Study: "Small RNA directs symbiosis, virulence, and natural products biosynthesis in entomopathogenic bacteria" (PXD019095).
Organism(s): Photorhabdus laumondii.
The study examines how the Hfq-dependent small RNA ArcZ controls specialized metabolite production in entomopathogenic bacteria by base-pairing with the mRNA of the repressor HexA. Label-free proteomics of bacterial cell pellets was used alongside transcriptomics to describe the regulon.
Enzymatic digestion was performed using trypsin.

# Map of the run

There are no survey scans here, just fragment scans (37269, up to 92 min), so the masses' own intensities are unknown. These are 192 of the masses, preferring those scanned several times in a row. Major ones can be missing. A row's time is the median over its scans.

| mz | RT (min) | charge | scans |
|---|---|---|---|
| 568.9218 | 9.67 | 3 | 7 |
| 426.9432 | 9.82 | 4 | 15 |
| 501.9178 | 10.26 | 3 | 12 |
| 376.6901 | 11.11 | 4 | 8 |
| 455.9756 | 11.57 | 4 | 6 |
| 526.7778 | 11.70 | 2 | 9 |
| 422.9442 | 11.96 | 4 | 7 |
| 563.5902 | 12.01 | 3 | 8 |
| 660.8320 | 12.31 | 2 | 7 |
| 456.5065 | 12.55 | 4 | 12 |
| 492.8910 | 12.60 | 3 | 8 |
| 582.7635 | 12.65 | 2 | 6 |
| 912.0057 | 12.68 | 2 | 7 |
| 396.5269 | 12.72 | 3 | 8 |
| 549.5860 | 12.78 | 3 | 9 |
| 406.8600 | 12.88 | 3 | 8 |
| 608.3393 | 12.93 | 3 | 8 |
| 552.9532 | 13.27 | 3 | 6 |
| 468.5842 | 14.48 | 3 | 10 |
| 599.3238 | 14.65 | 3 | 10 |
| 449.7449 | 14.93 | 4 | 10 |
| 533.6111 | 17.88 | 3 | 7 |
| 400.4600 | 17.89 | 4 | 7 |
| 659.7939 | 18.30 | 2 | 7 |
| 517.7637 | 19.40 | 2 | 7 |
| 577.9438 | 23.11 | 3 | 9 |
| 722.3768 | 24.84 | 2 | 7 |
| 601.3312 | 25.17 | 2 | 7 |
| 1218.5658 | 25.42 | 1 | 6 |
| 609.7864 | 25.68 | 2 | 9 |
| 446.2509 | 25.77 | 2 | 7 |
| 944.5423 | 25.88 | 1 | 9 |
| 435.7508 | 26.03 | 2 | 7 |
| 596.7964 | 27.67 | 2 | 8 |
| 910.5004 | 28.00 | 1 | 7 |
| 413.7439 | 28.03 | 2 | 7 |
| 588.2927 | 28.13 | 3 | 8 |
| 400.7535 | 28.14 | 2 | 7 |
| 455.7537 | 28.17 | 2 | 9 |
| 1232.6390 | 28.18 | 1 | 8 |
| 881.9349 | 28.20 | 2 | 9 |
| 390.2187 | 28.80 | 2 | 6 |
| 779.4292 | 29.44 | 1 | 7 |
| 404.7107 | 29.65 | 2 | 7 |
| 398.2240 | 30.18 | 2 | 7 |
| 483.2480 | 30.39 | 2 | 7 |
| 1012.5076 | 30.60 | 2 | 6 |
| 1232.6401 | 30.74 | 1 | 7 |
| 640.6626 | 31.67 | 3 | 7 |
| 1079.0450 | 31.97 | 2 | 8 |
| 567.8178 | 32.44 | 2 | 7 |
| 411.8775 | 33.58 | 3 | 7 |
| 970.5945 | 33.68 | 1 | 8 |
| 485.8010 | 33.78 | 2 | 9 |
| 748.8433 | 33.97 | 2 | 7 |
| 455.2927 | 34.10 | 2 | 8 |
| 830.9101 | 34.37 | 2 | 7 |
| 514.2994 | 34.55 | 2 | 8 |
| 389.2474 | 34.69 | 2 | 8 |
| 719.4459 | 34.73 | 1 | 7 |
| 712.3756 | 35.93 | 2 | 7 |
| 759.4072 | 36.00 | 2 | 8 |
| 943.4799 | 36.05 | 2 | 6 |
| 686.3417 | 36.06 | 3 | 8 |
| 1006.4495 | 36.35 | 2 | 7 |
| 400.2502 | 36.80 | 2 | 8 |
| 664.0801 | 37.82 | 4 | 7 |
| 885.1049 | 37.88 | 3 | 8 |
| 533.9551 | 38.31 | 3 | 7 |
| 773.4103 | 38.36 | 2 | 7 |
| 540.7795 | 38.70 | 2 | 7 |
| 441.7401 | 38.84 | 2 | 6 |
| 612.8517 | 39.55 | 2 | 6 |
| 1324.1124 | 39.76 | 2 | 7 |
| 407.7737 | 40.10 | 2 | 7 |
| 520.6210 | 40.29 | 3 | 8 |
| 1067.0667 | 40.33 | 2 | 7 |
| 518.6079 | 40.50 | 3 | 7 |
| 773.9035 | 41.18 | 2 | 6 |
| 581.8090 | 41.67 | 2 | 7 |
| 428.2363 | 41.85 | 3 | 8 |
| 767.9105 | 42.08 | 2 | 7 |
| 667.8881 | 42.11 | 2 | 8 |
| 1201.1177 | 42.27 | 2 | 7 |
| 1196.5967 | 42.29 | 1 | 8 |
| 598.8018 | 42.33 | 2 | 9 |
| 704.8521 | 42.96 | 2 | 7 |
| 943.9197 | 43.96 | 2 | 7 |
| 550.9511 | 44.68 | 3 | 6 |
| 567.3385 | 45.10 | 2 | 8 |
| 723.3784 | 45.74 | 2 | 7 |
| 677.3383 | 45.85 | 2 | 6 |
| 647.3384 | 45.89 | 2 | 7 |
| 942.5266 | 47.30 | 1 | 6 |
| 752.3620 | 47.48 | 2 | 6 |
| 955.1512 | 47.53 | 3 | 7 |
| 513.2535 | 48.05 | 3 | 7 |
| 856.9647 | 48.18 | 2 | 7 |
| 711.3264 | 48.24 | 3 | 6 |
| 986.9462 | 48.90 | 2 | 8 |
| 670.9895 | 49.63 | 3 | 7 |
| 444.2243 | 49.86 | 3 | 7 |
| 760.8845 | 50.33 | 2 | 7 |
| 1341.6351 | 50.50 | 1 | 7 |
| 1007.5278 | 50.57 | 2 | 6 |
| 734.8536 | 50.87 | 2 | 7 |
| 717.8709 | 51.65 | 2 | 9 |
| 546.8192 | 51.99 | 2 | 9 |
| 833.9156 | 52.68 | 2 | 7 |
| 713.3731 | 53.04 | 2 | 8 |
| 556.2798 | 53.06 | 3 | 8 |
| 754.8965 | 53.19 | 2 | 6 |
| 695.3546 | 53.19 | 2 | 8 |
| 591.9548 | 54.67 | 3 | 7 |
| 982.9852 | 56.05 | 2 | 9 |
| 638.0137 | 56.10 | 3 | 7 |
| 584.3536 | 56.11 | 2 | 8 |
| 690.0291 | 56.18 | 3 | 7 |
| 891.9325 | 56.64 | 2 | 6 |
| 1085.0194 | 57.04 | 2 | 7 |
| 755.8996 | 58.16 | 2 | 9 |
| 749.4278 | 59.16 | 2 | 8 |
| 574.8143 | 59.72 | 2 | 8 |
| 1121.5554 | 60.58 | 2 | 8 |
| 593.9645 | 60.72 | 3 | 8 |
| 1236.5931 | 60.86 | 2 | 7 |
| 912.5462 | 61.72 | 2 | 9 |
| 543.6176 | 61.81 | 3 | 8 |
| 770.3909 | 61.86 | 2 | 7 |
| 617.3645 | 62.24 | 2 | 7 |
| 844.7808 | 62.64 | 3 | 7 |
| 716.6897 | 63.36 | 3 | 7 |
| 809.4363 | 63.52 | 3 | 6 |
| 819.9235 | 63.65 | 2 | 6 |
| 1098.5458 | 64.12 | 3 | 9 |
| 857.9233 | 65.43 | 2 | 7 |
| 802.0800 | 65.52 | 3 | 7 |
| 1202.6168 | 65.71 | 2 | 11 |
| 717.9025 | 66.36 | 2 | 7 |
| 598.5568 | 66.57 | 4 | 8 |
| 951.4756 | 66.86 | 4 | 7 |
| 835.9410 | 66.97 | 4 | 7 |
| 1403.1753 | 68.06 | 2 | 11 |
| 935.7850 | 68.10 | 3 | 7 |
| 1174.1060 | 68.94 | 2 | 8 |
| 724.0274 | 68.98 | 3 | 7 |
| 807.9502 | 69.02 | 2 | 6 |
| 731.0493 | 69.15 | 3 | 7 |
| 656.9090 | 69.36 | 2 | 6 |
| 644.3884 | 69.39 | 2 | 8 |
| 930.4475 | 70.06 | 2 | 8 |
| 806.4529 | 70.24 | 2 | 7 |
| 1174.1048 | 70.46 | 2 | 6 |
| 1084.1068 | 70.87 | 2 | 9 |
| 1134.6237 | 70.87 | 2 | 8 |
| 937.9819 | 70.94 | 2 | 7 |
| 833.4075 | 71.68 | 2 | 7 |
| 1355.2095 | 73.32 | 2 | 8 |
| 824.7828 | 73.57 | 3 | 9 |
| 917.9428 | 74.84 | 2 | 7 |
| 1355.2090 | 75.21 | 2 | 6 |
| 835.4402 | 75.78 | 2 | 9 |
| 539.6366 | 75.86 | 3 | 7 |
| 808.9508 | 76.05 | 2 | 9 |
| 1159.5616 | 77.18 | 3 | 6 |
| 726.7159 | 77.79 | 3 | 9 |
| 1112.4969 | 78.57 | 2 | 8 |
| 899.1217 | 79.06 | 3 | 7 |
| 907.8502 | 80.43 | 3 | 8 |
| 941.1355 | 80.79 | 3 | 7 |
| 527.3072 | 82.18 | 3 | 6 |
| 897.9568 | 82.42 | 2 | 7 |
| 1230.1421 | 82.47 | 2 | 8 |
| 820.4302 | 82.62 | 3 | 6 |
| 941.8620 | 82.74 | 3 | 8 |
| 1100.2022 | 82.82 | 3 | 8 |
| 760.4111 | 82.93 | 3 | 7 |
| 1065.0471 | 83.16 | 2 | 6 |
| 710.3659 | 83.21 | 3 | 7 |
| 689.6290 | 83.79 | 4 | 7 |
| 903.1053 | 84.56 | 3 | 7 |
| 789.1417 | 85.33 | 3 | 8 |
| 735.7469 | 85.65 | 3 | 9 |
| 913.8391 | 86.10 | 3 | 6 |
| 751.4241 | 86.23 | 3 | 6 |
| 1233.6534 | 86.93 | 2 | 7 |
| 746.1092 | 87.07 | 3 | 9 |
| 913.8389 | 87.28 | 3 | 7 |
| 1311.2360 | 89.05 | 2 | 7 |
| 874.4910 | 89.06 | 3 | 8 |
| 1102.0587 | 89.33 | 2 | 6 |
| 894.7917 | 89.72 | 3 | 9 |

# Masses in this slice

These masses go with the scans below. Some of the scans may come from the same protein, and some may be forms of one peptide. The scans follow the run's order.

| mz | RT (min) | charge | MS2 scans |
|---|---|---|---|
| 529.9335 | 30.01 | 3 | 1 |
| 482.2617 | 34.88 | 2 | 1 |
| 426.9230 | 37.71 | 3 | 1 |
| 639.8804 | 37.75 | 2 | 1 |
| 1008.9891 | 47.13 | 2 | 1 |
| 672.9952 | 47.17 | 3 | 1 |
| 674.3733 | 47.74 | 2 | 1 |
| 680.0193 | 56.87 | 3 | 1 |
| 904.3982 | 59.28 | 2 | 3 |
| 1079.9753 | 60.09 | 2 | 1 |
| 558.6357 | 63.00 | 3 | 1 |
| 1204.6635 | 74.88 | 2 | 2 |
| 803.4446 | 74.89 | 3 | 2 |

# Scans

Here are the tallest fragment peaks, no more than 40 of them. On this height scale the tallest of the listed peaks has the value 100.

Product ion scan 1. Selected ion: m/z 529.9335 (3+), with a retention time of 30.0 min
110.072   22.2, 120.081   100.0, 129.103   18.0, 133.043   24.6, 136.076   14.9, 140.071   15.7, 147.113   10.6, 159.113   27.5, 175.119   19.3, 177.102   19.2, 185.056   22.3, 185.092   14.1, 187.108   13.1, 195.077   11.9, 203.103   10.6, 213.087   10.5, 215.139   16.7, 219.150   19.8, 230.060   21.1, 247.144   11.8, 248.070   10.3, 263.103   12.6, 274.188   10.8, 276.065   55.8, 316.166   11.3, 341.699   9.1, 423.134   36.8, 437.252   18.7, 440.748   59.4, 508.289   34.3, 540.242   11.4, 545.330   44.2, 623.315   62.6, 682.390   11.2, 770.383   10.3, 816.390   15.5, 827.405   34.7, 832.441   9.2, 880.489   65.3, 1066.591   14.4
Ranked matches:
  C(cam)DFVSVPTHPTVTK [high, 99%]
Identified fragments: Imm-H at 110.072; Imm-F at 120.081; y1-H2O at 129.103; a1 at 133.043; y1 at 147.113; internal-VS-CO at 159.113; internal-VS at 187.108; internal-FV-CO at 219.150; internal-FV at 247.144; a2 at 248.070; internal-DF at 263.103; b2 at 276.065; y6^2 at 341.699; b3 at 423.134; y8^2 at 440.748; y5 at 545.330; y6 at 682.390; y8 at 880.489; y10 at 1066.591

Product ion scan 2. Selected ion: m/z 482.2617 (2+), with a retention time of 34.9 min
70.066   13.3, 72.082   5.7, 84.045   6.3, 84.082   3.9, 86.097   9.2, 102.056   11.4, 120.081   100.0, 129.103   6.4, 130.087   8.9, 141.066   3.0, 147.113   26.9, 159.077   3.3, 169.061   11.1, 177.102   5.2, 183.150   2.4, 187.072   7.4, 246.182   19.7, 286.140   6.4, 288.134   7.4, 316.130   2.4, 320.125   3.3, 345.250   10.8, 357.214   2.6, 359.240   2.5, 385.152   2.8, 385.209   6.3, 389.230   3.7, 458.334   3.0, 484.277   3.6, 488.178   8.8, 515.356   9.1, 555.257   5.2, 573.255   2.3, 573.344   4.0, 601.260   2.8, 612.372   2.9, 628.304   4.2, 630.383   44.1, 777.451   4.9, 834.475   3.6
Ranked matches:
  EGSLMISVK [medium, 80%]
Identified fragments: Imm-V at 72.082; Imm-E-H2O at 84.045; Imm-K-NH3 at 84.082; Imm-L/I at 86.097; a1 at 102.056; y1-H2O at 129.103; y1-NH3 at 130.087; y1 at 147.113; a2 at 159.077; b2-H2O at 169.061; b2 at 187.072; y2 at 246.182; y7^2 at 389.230; y7 at 777.451; y8 at 834.475

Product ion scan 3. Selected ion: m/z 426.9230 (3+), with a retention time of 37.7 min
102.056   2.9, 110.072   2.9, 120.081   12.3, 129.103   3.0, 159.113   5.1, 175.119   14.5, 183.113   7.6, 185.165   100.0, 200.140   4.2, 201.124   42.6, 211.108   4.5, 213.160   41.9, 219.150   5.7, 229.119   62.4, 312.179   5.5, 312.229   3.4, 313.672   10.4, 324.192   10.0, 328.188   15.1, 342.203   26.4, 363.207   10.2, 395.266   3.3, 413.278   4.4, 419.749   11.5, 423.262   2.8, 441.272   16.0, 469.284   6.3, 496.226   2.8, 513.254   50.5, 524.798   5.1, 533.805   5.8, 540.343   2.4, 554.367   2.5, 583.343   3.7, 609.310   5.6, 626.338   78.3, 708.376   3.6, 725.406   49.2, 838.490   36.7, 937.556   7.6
Ranked matches:
  IVEVLVLSNHR [high, 99%]
Identified fragments: Imm-E at 102.056; Imm-H at 110.072; y1 at 175.119; internal-LS-H2O at 183.113; a2 at 185.165; internal-LS at 201.124; internal-VE-H2O at 211.108; b2 at 213.160; internal-VE at 229.119; y2 at 312.179; internal-VLV at 312.229; y5^2 at 313.672; b3-H2O at 324.192; internal-VEV at 328.188; b3 at 342.203; y6^2 at 363.207; a4 at 413.278; y7^2 at 419.749; b4-H2O at 423.262; b4 at 441.272; y8^2 at 469.284; y4-NH3 at 496.226; y4 at 513.254; y9-H2O^2 at 524.798; y9^2 at 533.805; y10^2 at 583.343; y5-NH3 at 609.310; y5 at 626.338; y6-NH3 at 708.376; y6 at 725.406; y7 at 838.490; y8 at 937.556

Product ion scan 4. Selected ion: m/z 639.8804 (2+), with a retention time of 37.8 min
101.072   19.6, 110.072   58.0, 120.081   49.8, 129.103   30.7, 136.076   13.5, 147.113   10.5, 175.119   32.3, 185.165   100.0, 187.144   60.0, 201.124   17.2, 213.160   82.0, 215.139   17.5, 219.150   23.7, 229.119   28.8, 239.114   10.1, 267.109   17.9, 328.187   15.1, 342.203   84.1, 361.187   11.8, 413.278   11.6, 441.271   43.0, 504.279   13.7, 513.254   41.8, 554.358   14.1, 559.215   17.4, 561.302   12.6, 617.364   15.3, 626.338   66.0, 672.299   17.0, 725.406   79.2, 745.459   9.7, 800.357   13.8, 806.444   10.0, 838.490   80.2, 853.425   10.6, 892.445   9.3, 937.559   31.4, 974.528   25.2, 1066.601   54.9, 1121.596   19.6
Same neutral mass as scan 3, in a different charge state and at about the same time. The peaks in common include scan 3's b3, b4, y1, y4, y5, y6, y7 and y8.
Ranked matches:
  IVEVLVLSNHR [high, 99%]
Identified fragments: Imm-H at 110.072; y1 at 175.119; a2 at 185.165; internal-LS at 201.124; b2 at 213.160; internal-VE at 229.119; internal-VEV at 328.187; b3 at 342.203; a4 at 413.278; b4 at 441.271; y4 at 513.254; b5 at 554.358; y5 at 626.338; y6 at 725.406; y7 at 838.490; y8 at 937.559; y9 at 1066.601

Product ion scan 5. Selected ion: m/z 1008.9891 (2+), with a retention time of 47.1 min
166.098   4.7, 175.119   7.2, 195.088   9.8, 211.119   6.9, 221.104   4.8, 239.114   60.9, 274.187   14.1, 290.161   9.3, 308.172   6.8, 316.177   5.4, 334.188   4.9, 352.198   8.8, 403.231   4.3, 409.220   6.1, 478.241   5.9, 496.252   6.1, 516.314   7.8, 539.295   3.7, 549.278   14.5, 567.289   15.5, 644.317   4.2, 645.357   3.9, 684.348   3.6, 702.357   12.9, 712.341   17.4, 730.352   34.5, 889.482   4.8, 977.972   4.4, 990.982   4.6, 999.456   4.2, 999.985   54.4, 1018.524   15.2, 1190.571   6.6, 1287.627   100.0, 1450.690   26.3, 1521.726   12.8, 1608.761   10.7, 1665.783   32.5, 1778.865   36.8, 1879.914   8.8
Ranked matches:
  HTIGSAYPGDEMLEIEVR [high, 99%]
Identified fragments: y1 at 175.119; a2 at 211.119; b2-H2O at 221.104; b2 at 239.114; y2 at 274.187; b3-H2O at 334.188; b3 at 352.198; y3 at 403.231; b4 at 409.220; b5-H2O at 478.241; b5 at 496.252; y4 at 516.314; a6 at 539.295; b6-H2O at 549.278; b6 at 567.289; y11^2 at 644.317; y5 at 645.357; a7 at 702.357; b7-H2O at 712.341; b7 at 730.352; y7 at 889.482; b10 at 999.456; precursor-H2O^2 at 999.985; y8 at 1018.524; y10 at 1190.571; y11 at 1287.627; y12 at 1450.690; y13 at 1521.726; y14 at 1608.761; y15 at 1665.783; y16 at 1778.865; y17 at 1879.914

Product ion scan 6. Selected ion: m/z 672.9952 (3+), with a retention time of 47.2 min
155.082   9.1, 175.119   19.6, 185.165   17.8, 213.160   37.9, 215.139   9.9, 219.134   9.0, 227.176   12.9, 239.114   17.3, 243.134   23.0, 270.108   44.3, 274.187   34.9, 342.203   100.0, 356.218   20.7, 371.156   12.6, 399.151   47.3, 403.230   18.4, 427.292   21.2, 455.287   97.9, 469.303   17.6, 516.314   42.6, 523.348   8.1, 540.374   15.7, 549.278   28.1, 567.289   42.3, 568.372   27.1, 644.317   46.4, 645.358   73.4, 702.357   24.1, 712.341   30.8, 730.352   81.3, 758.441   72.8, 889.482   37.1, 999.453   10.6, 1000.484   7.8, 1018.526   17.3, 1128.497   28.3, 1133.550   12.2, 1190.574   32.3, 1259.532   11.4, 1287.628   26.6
Same neutral mass as scan 5, in a different charge state and at about the same time. Shared peaks include scan 5's y3, y4, y5, y7, y8, y10, y11 and y11^2.
Ranked matches:
  HTIGSAYPGDEMLEIEVR [high, 99%]
Identified fragments: internal-PG at 155.082; y1 at 175.119; internal-TI at 215.139; b2 at 239.114; internal-LE at 243.134; internal-PGD at 270.108; y2 at 274.187; internal-IEV at 342.203; internal-LEI at 356.218; internal-PGDE at 399.151; y3 at 403.230; y4 at 516.314; b6-H2O at 549.278; b6 at 567.289; y11^2 at 644.317; y5 at 645.358; a7 at 702.357; b7-H2O at 712.341; b7 at 730.352; y6 at 758.441; y7 at 889.482; b10 at 999.453; y8 at 1018.526; b11 at 1128.497; y9 at 1133.550; y10 at 1190.574; b12 at 1259.532; y11 at 1287.628

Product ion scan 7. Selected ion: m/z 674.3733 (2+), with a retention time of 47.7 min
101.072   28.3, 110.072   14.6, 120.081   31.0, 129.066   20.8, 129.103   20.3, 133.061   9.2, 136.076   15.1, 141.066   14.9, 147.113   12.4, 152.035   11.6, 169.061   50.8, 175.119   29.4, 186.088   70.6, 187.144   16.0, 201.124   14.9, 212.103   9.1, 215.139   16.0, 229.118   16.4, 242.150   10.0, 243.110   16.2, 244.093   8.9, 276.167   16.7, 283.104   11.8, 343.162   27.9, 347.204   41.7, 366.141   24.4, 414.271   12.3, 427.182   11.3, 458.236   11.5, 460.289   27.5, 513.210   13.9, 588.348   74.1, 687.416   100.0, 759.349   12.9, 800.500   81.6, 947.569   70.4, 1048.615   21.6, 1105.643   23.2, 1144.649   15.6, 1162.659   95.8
Ranked matches:
  GQGGTFLVQIATR [high, 99%]
Identified fragments: Imm-Q at 101.072; Imm-F at 120.081; b2-NH3 at 169.061; y1 at 175.119; b2 at 186.088; internal-QI at 242.150; b3 at 243.110; y2 at 276.167; b4-NH3 at 283.104; y3 at 347.204; y4 at 460.289; y5 at 588.348; y6 at 687.416; y7 at 800.500; y8 at 947.569; y9 at 1048.615; y10 at 1105.643; y11-H2O at 1144.649; y11 at 1162.659

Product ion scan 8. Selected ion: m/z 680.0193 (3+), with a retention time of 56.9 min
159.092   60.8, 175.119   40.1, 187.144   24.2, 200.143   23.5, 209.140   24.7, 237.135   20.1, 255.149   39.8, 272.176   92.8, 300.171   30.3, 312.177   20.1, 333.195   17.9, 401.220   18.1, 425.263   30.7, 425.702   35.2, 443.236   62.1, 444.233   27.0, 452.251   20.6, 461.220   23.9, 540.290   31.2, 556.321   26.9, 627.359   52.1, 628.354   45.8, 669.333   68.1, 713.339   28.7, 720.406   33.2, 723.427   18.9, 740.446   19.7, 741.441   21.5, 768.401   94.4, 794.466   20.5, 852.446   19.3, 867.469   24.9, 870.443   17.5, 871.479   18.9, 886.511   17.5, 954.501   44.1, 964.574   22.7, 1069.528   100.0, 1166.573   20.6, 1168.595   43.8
Ranked matches:
  WLTINNQVDSVVEDIHR [high, 99%]
Identified fragments: Imm-W at 159.092; y1 at 175.119; a2 at 272.176; b2 at 300.171; y2 at 312.177; b3 at 401.220; y3 at 425.263; y4 at 540.290; y5 at 669.333; y6 at 768.401; b7-H2O at 852.446; y7 at 867.469; b7 at 870.443; y8 at 954.501; y9 at 1069.528; y10 at 1168.595
Probably mixed in: IHGLAEVMQGEMIALPGNR [z=3] - y4 at 443.236; y5 at 556.321; y6 at 627.359; b7 at 720.406; y7 at 740.446; y8 at 871.479

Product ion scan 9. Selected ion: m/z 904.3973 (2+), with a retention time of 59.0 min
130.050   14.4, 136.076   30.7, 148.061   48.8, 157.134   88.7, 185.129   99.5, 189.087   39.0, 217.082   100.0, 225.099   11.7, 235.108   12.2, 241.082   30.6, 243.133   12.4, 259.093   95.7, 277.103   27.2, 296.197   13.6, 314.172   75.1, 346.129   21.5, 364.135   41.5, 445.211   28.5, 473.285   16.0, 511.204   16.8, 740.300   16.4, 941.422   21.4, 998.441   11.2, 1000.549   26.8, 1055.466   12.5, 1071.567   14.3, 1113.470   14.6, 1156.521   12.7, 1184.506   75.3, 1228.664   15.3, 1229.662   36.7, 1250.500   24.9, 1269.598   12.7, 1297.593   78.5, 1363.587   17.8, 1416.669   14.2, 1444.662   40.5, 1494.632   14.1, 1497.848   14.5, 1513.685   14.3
Ranked matches:
  ALEMIDMHGGELFSEE [high, 99%]
Identified fragments: y1-H2O at 130.050; y1 at 148.061; a2 at 157.134; b2 at 185.129; internal-SE-CO at 189.087; internal-SE at 217.082; internal-FS at 235.108; internal-LE at 243.133; y2-H2O at 259.093; y2 at 277.103; b3 at 314.172; y3-H2O at 346.129; y3 at 364.135; b4 at 445.211; y4 at 511.204; b8 at 941.422; b9 at 998.441; b10 at 1055.466; a11 at 1156.521; b11 at 1184.506; y11 at 1250.500; a12 at 1269.598; b12 at 1297.593; y12 at 1363.587; a13 at 1416.669; b13 at 1444.662; y13 at 1494.632; b14-H2O at 1513.685

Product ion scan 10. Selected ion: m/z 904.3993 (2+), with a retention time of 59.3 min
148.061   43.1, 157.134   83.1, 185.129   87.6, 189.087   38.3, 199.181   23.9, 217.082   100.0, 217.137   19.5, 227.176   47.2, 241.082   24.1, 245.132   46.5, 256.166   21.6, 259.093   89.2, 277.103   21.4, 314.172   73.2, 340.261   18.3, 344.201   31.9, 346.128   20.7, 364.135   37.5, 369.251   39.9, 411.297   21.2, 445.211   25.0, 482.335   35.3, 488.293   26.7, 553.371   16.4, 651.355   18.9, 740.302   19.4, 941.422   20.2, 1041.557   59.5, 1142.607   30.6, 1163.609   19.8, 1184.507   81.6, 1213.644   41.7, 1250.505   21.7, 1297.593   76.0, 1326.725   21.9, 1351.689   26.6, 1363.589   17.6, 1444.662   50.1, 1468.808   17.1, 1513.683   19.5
The same precursor as scan 9 and at about the same time. Recurring here: scan 9's b11, b12, b13, y1, y2, y3, y11 and y12.
Ranked matches:
  ALEMIDMHGGELFSEE [high, 99%]
Identified fragments: y1 at 148.061; a2 at 157.134; b2 at 185.129; internal-SE-CO at 189.087; internal-SE at 217.082; internal-MI-CO at 217.137; internal-MI at 245.132; y2-H2O at 259.093; y2 at 277.103; b3 at 314.172; y3-H2O at 346.128; y3 at 364.135; b4 at 445.211; b8 at 941.422; b11 at 1184.507; y11 at 1250.505; b12 at 1297.593; y12 at 1363.589; b13 at 1444.662; b14-H2O at 1513.683

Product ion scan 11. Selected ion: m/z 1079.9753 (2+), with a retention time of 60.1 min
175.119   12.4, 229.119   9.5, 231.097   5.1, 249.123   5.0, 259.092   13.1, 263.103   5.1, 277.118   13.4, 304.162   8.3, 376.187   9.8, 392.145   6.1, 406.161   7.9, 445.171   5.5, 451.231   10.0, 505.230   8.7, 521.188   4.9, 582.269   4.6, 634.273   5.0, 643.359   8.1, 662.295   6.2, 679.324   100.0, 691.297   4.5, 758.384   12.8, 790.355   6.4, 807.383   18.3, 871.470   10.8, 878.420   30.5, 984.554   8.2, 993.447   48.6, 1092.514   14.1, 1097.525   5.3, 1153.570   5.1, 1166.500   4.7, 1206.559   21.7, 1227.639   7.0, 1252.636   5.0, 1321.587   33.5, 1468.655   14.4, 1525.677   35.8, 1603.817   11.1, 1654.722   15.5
Ranked matches:
  LDFEEGFDNVDAQPMFER [high, 99%]
Identified fragments: y1 at 175.119; b2 at 229.119; internal-EE-CO at 231.097; internal-FE-CO at 249.123; internal-EE at 259.092; internal-DF at 263.103; internal-FE at 277.118; y2 at 304.162; b3 at 376.187; internal-DFE at 392.145; internal-FEE at 406.161; y3 at 451.231; b4 at 505.230; internal-DFEE at 521.188; y4 at 582.269; b5 at 634.273; y5-NH3 at 662.295; y5 at 679.324; b6 at 691.297; y6-NH3 at 790.355; y6 at 807.383; y7 at 878.420; y8 at 993.447; y9 at 1092.514; b10 at 1166.500; y10 at 1206.559; y11 at 1321.587; y12 at 1468.655; y13 at 1525.677; y14 at 1654.722

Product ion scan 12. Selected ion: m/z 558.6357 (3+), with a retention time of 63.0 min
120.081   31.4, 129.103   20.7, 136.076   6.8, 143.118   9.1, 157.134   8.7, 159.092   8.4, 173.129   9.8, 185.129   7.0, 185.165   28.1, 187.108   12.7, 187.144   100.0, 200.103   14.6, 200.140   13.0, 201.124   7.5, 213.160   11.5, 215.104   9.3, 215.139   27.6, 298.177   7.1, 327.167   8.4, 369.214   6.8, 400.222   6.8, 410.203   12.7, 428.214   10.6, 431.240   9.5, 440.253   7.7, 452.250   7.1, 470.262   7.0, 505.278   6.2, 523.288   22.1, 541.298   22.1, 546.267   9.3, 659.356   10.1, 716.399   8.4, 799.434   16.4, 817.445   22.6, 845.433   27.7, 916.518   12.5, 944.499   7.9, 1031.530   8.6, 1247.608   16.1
Ranked matches:
  TILVDTSVWIDHFK [high, 99%]
Identified fragments: Imm-F at 120.081; y1-H2O at 129.103; Imm-W at 159.092; internal-LV-CO at 185.165; internal-SV at 187.108; a2 at 187.144; internal-LV at 213.160; internal-VD at 215.104; b2 at 215.139; y3 at 431.240; y4 at 546.267; y5 at 659.356; y6 at 845.433; y7 at 944.499; y8 at 1031.530; y10 at 1247.608

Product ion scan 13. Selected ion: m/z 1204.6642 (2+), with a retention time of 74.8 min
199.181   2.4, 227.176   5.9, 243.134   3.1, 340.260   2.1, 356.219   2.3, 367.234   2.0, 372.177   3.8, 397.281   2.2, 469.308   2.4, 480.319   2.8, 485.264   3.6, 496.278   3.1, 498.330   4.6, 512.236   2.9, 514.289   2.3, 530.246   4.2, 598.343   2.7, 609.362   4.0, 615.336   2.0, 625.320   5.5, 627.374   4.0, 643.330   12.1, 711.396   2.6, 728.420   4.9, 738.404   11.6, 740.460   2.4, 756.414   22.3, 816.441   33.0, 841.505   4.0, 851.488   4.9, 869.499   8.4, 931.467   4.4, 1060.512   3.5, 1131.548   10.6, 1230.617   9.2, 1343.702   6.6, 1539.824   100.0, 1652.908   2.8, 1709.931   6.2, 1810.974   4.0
Ranked matches:
  LLIEETGIPVIVAEDPLTC(cam)VAR [high, 99%]
Identified fragments: a2 at 199.181; b2 at 227.176; internal-IE at 243.134; b3 at 340.260; internal-LIE at 356.219; internal-GIPV at 367.234; internal-IEE at 372.177; b4 at 469.308; internal-PVIVA at 480.319; internal-LIEE at 485.264; b5 at 598.343; internal-PVIVAE at 609.362; a7 at 728.420; b7-H2O at 738.404; b7 at 756.414; y7 at 816.441; a8 at 841.505; b8-H2O at 851.488; b8 at 869.499; y8 at 931.467; y9 at 1060.512; y10 at 1131.548; y11 at 1230.617; y12 at 1343.702; y14 at 1539.824; y15 at 1652.908; y16 at 1709.931; y17 at 1810.974

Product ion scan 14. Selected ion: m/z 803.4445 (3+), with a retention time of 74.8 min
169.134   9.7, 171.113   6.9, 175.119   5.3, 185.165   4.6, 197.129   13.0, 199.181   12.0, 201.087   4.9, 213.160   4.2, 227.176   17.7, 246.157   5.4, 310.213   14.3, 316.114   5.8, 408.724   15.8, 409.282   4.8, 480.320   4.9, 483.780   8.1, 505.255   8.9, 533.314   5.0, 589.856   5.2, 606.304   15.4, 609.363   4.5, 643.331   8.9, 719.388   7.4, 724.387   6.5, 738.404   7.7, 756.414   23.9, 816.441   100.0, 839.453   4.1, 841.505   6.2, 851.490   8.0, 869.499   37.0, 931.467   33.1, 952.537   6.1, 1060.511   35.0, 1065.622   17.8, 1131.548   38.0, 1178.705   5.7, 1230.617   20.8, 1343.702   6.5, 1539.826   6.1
The same neutral mass as scan 13, at another charge and at about the same time. Shared peaks include that scan's b8, y7, y8, y9, y10, y11, y12 and y14.
Ranked matches:
  LLIEETGIPVIVAEDPLTC(cam)VAR [high, 99%]
Identified fragments: internal-PV-CO at 169.134; internal-GI at 171.113; y1 at 175.119; internal-VI-CO at 185.165; internal-PV at 197.129; a2 at 199.181; internal-AE at 201.087; internal-VI at 213.160; b2 at 227.176; y2 at 246.157; internal-IPV at 310.213; internal-AED at 316.114; y7^2 at 408.724; internal-PVIV at 409.282; internal-PVIVA at 480.320; y4 at 505.255; y5 at 606.304; internal-PVIVAE at 609.363; y6 at 719.388; b7-H2O at 738.404; b7 at 756.414; y7 at 816.441; a8 at 841.505; b8-H2O at 851.490; b8 at 869.499; y8 at 931.467; y9 at 1060.511; b10 at 1065.622; y10 at 1131.548; b11 at 1178.705; y11 at 1230.617; y12 at 1343.702; y14 at 1539.826

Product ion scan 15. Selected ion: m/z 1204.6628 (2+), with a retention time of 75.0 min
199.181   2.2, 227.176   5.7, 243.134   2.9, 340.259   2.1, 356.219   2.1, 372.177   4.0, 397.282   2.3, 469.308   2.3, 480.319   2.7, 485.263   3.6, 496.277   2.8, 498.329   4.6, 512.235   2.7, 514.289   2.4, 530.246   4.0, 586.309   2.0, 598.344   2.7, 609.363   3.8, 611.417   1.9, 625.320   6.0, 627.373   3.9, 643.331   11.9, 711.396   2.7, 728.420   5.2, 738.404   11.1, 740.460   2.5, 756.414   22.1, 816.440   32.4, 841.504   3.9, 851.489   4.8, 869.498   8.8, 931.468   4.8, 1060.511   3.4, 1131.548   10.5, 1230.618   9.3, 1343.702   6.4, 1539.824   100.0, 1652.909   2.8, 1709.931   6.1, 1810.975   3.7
The same neutral mass as scan 14, at another charge and at about the same time. Shared peaks include that scan's b8, y7, y8, y9, y10, y11, y12 and y14.
Ranked matches:
  LLIEETGIPVIVAEDPLTC(cam)VAR [high, 99%]
Identified fragments: a2 at 199.181; b2 at 227.176; internal-IE at 243.134; b3 at 340.259; internal-LIE at 356.219; internal-IEE at 372.177; b4 at 469.308; internal-PVIVA at 480.319; internal-LIEE at 485.263; b5 at 598.344; internal-PVIVAE at 609.363; a7 at 728.420; b7-H2O at 738.404; b7 at 756.414; y7 at 816.440; a8 at 841.504; b8-H2O at 851.489; b8 at 869.498; y8 at 931.468; y9 at 1060.511; y10 at 1131.548; y11 at 1230.618; y12 at 1343.702; y14 at 1539.824; y15 at 1652.909; y16 at 1709.931; y17 at 1810.975

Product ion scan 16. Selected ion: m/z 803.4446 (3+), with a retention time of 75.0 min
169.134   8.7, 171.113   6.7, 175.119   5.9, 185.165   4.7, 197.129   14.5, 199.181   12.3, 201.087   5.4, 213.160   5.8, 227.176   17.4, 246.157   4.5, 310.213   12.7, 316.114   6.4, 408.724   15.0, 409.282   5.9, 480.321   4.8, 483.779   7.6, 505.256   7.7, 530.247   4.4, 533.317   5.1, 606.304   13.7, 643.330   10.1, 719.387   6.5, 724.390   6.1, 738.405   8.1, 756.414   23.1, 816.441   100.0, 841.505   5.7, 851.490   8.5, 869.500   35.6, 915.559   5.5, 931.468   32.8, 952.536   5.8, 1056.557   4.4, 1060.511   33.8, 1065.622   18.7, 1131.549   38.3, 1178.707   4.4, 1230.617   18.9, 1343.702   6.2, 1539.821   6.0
The same precursor as scan 14 and at about the same time. Shared peaks include that scan's y7, y7^2, y8, y9, y10, y11, y12 and y14.
Ranked matches:
  LLIEETGIPVIVAEDPLTC(cam)VAR [high, 99%]
Identified fragments: internal-PV-CO at 169.134; internal-GI at 171.113; y1 at 175.119; internal-VI-CO at 185.165; internal-PV at 197.129; a2 at 199.181; internal-AE at 201.087; internal-VI at 213.160; b2 at 227.176; y2 at 246.157; internal-IPV at 310.213; internal-AED at 316.114; y7^2 at 408.724; internal-PVIV at 409.282; internal-PVIVA at 480.321; y4 at 505.256; y5 at 606.304; y6 at 719.387; b7-H2O at 738.405; b7 at 756.414; y7 at 816.441; a8 at 841.505; b8-H2O at 851.490; b8 at 869.500; y8 at 931.468; y9 at 1060.511; b10 at 1065.622; y10 at 1131.549; b11 at 1178.707; y11 at 1230.617; y12 at 1343.702; y14 at 1539.821

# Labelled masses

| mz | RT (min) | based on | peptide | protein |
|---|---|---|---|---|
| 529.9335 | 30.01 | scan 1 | C(cam)DFVSVPTHPTVTK | hldE |
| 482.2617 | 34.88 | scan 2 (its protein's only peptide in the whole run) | EGSLMISVK (uncertain) | Virulence protein (A0A6L9JJH1), if the peptide is right (rests on one peptide) |
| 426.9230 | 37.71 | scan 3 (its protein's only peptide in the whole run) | IVEVLVLSNHR | hslR (rests on one peptide) |
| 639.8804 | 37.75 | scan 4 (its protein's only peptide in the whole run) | IVEVLVLSNHR | hslR (rests on one peptide) |
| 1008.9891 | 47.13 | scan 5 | HTIGSAYPGDEMLEIEVR | mreB |
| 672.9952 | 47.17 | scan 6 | HTIGSAYPGDEMLEIEVR | mreB |
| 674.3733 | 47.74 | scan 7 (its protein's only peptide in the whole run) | GQGGTFLVQIATR | Stability determinant domain-containing protein (A0A6L9JG66) (rests on one peptide) |
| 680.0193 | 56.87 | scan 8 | WLTINNQVDSVVEDIHR | Carbonic anhydrase (A0A6L9JMP7) |
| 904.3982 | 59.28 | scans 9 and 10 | ALEMIDMHGGELFSEE | mreB |
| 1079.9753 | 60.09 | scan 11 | LDFEEGFDNVDAQPMFER | hldE |
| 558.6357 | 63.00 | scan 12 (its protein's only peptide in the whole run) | TILVDTSVWIDHFK | Type II toxin-antitoxin system VapC family toxin (A0A6L9JG72) (rests on one peptide) |
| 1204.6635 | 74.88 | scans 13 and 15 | LLIEETGIPVIVAEDPLTC(cam)VAR | mreB |
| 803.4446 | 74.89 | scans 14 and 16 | LLIEETGIPVIVAEDPLTC(cam)VAR | mreB |

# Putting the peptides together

- Scans 1 and 11: 2 peptides of Bifunctional protein HldE (hldE, Q7N0C3). These scans cover residues 93-106 and 119-136 of its 474 residues.
- Scans 5, 6, 9, 10, 13, 14, 15 and 16: 3 peptides of Cell shape-determining protein MreB (mreB, A0A6L9JXA7). These scans cover residues 220-237, 306-327 and 332-347 of its 347 residues.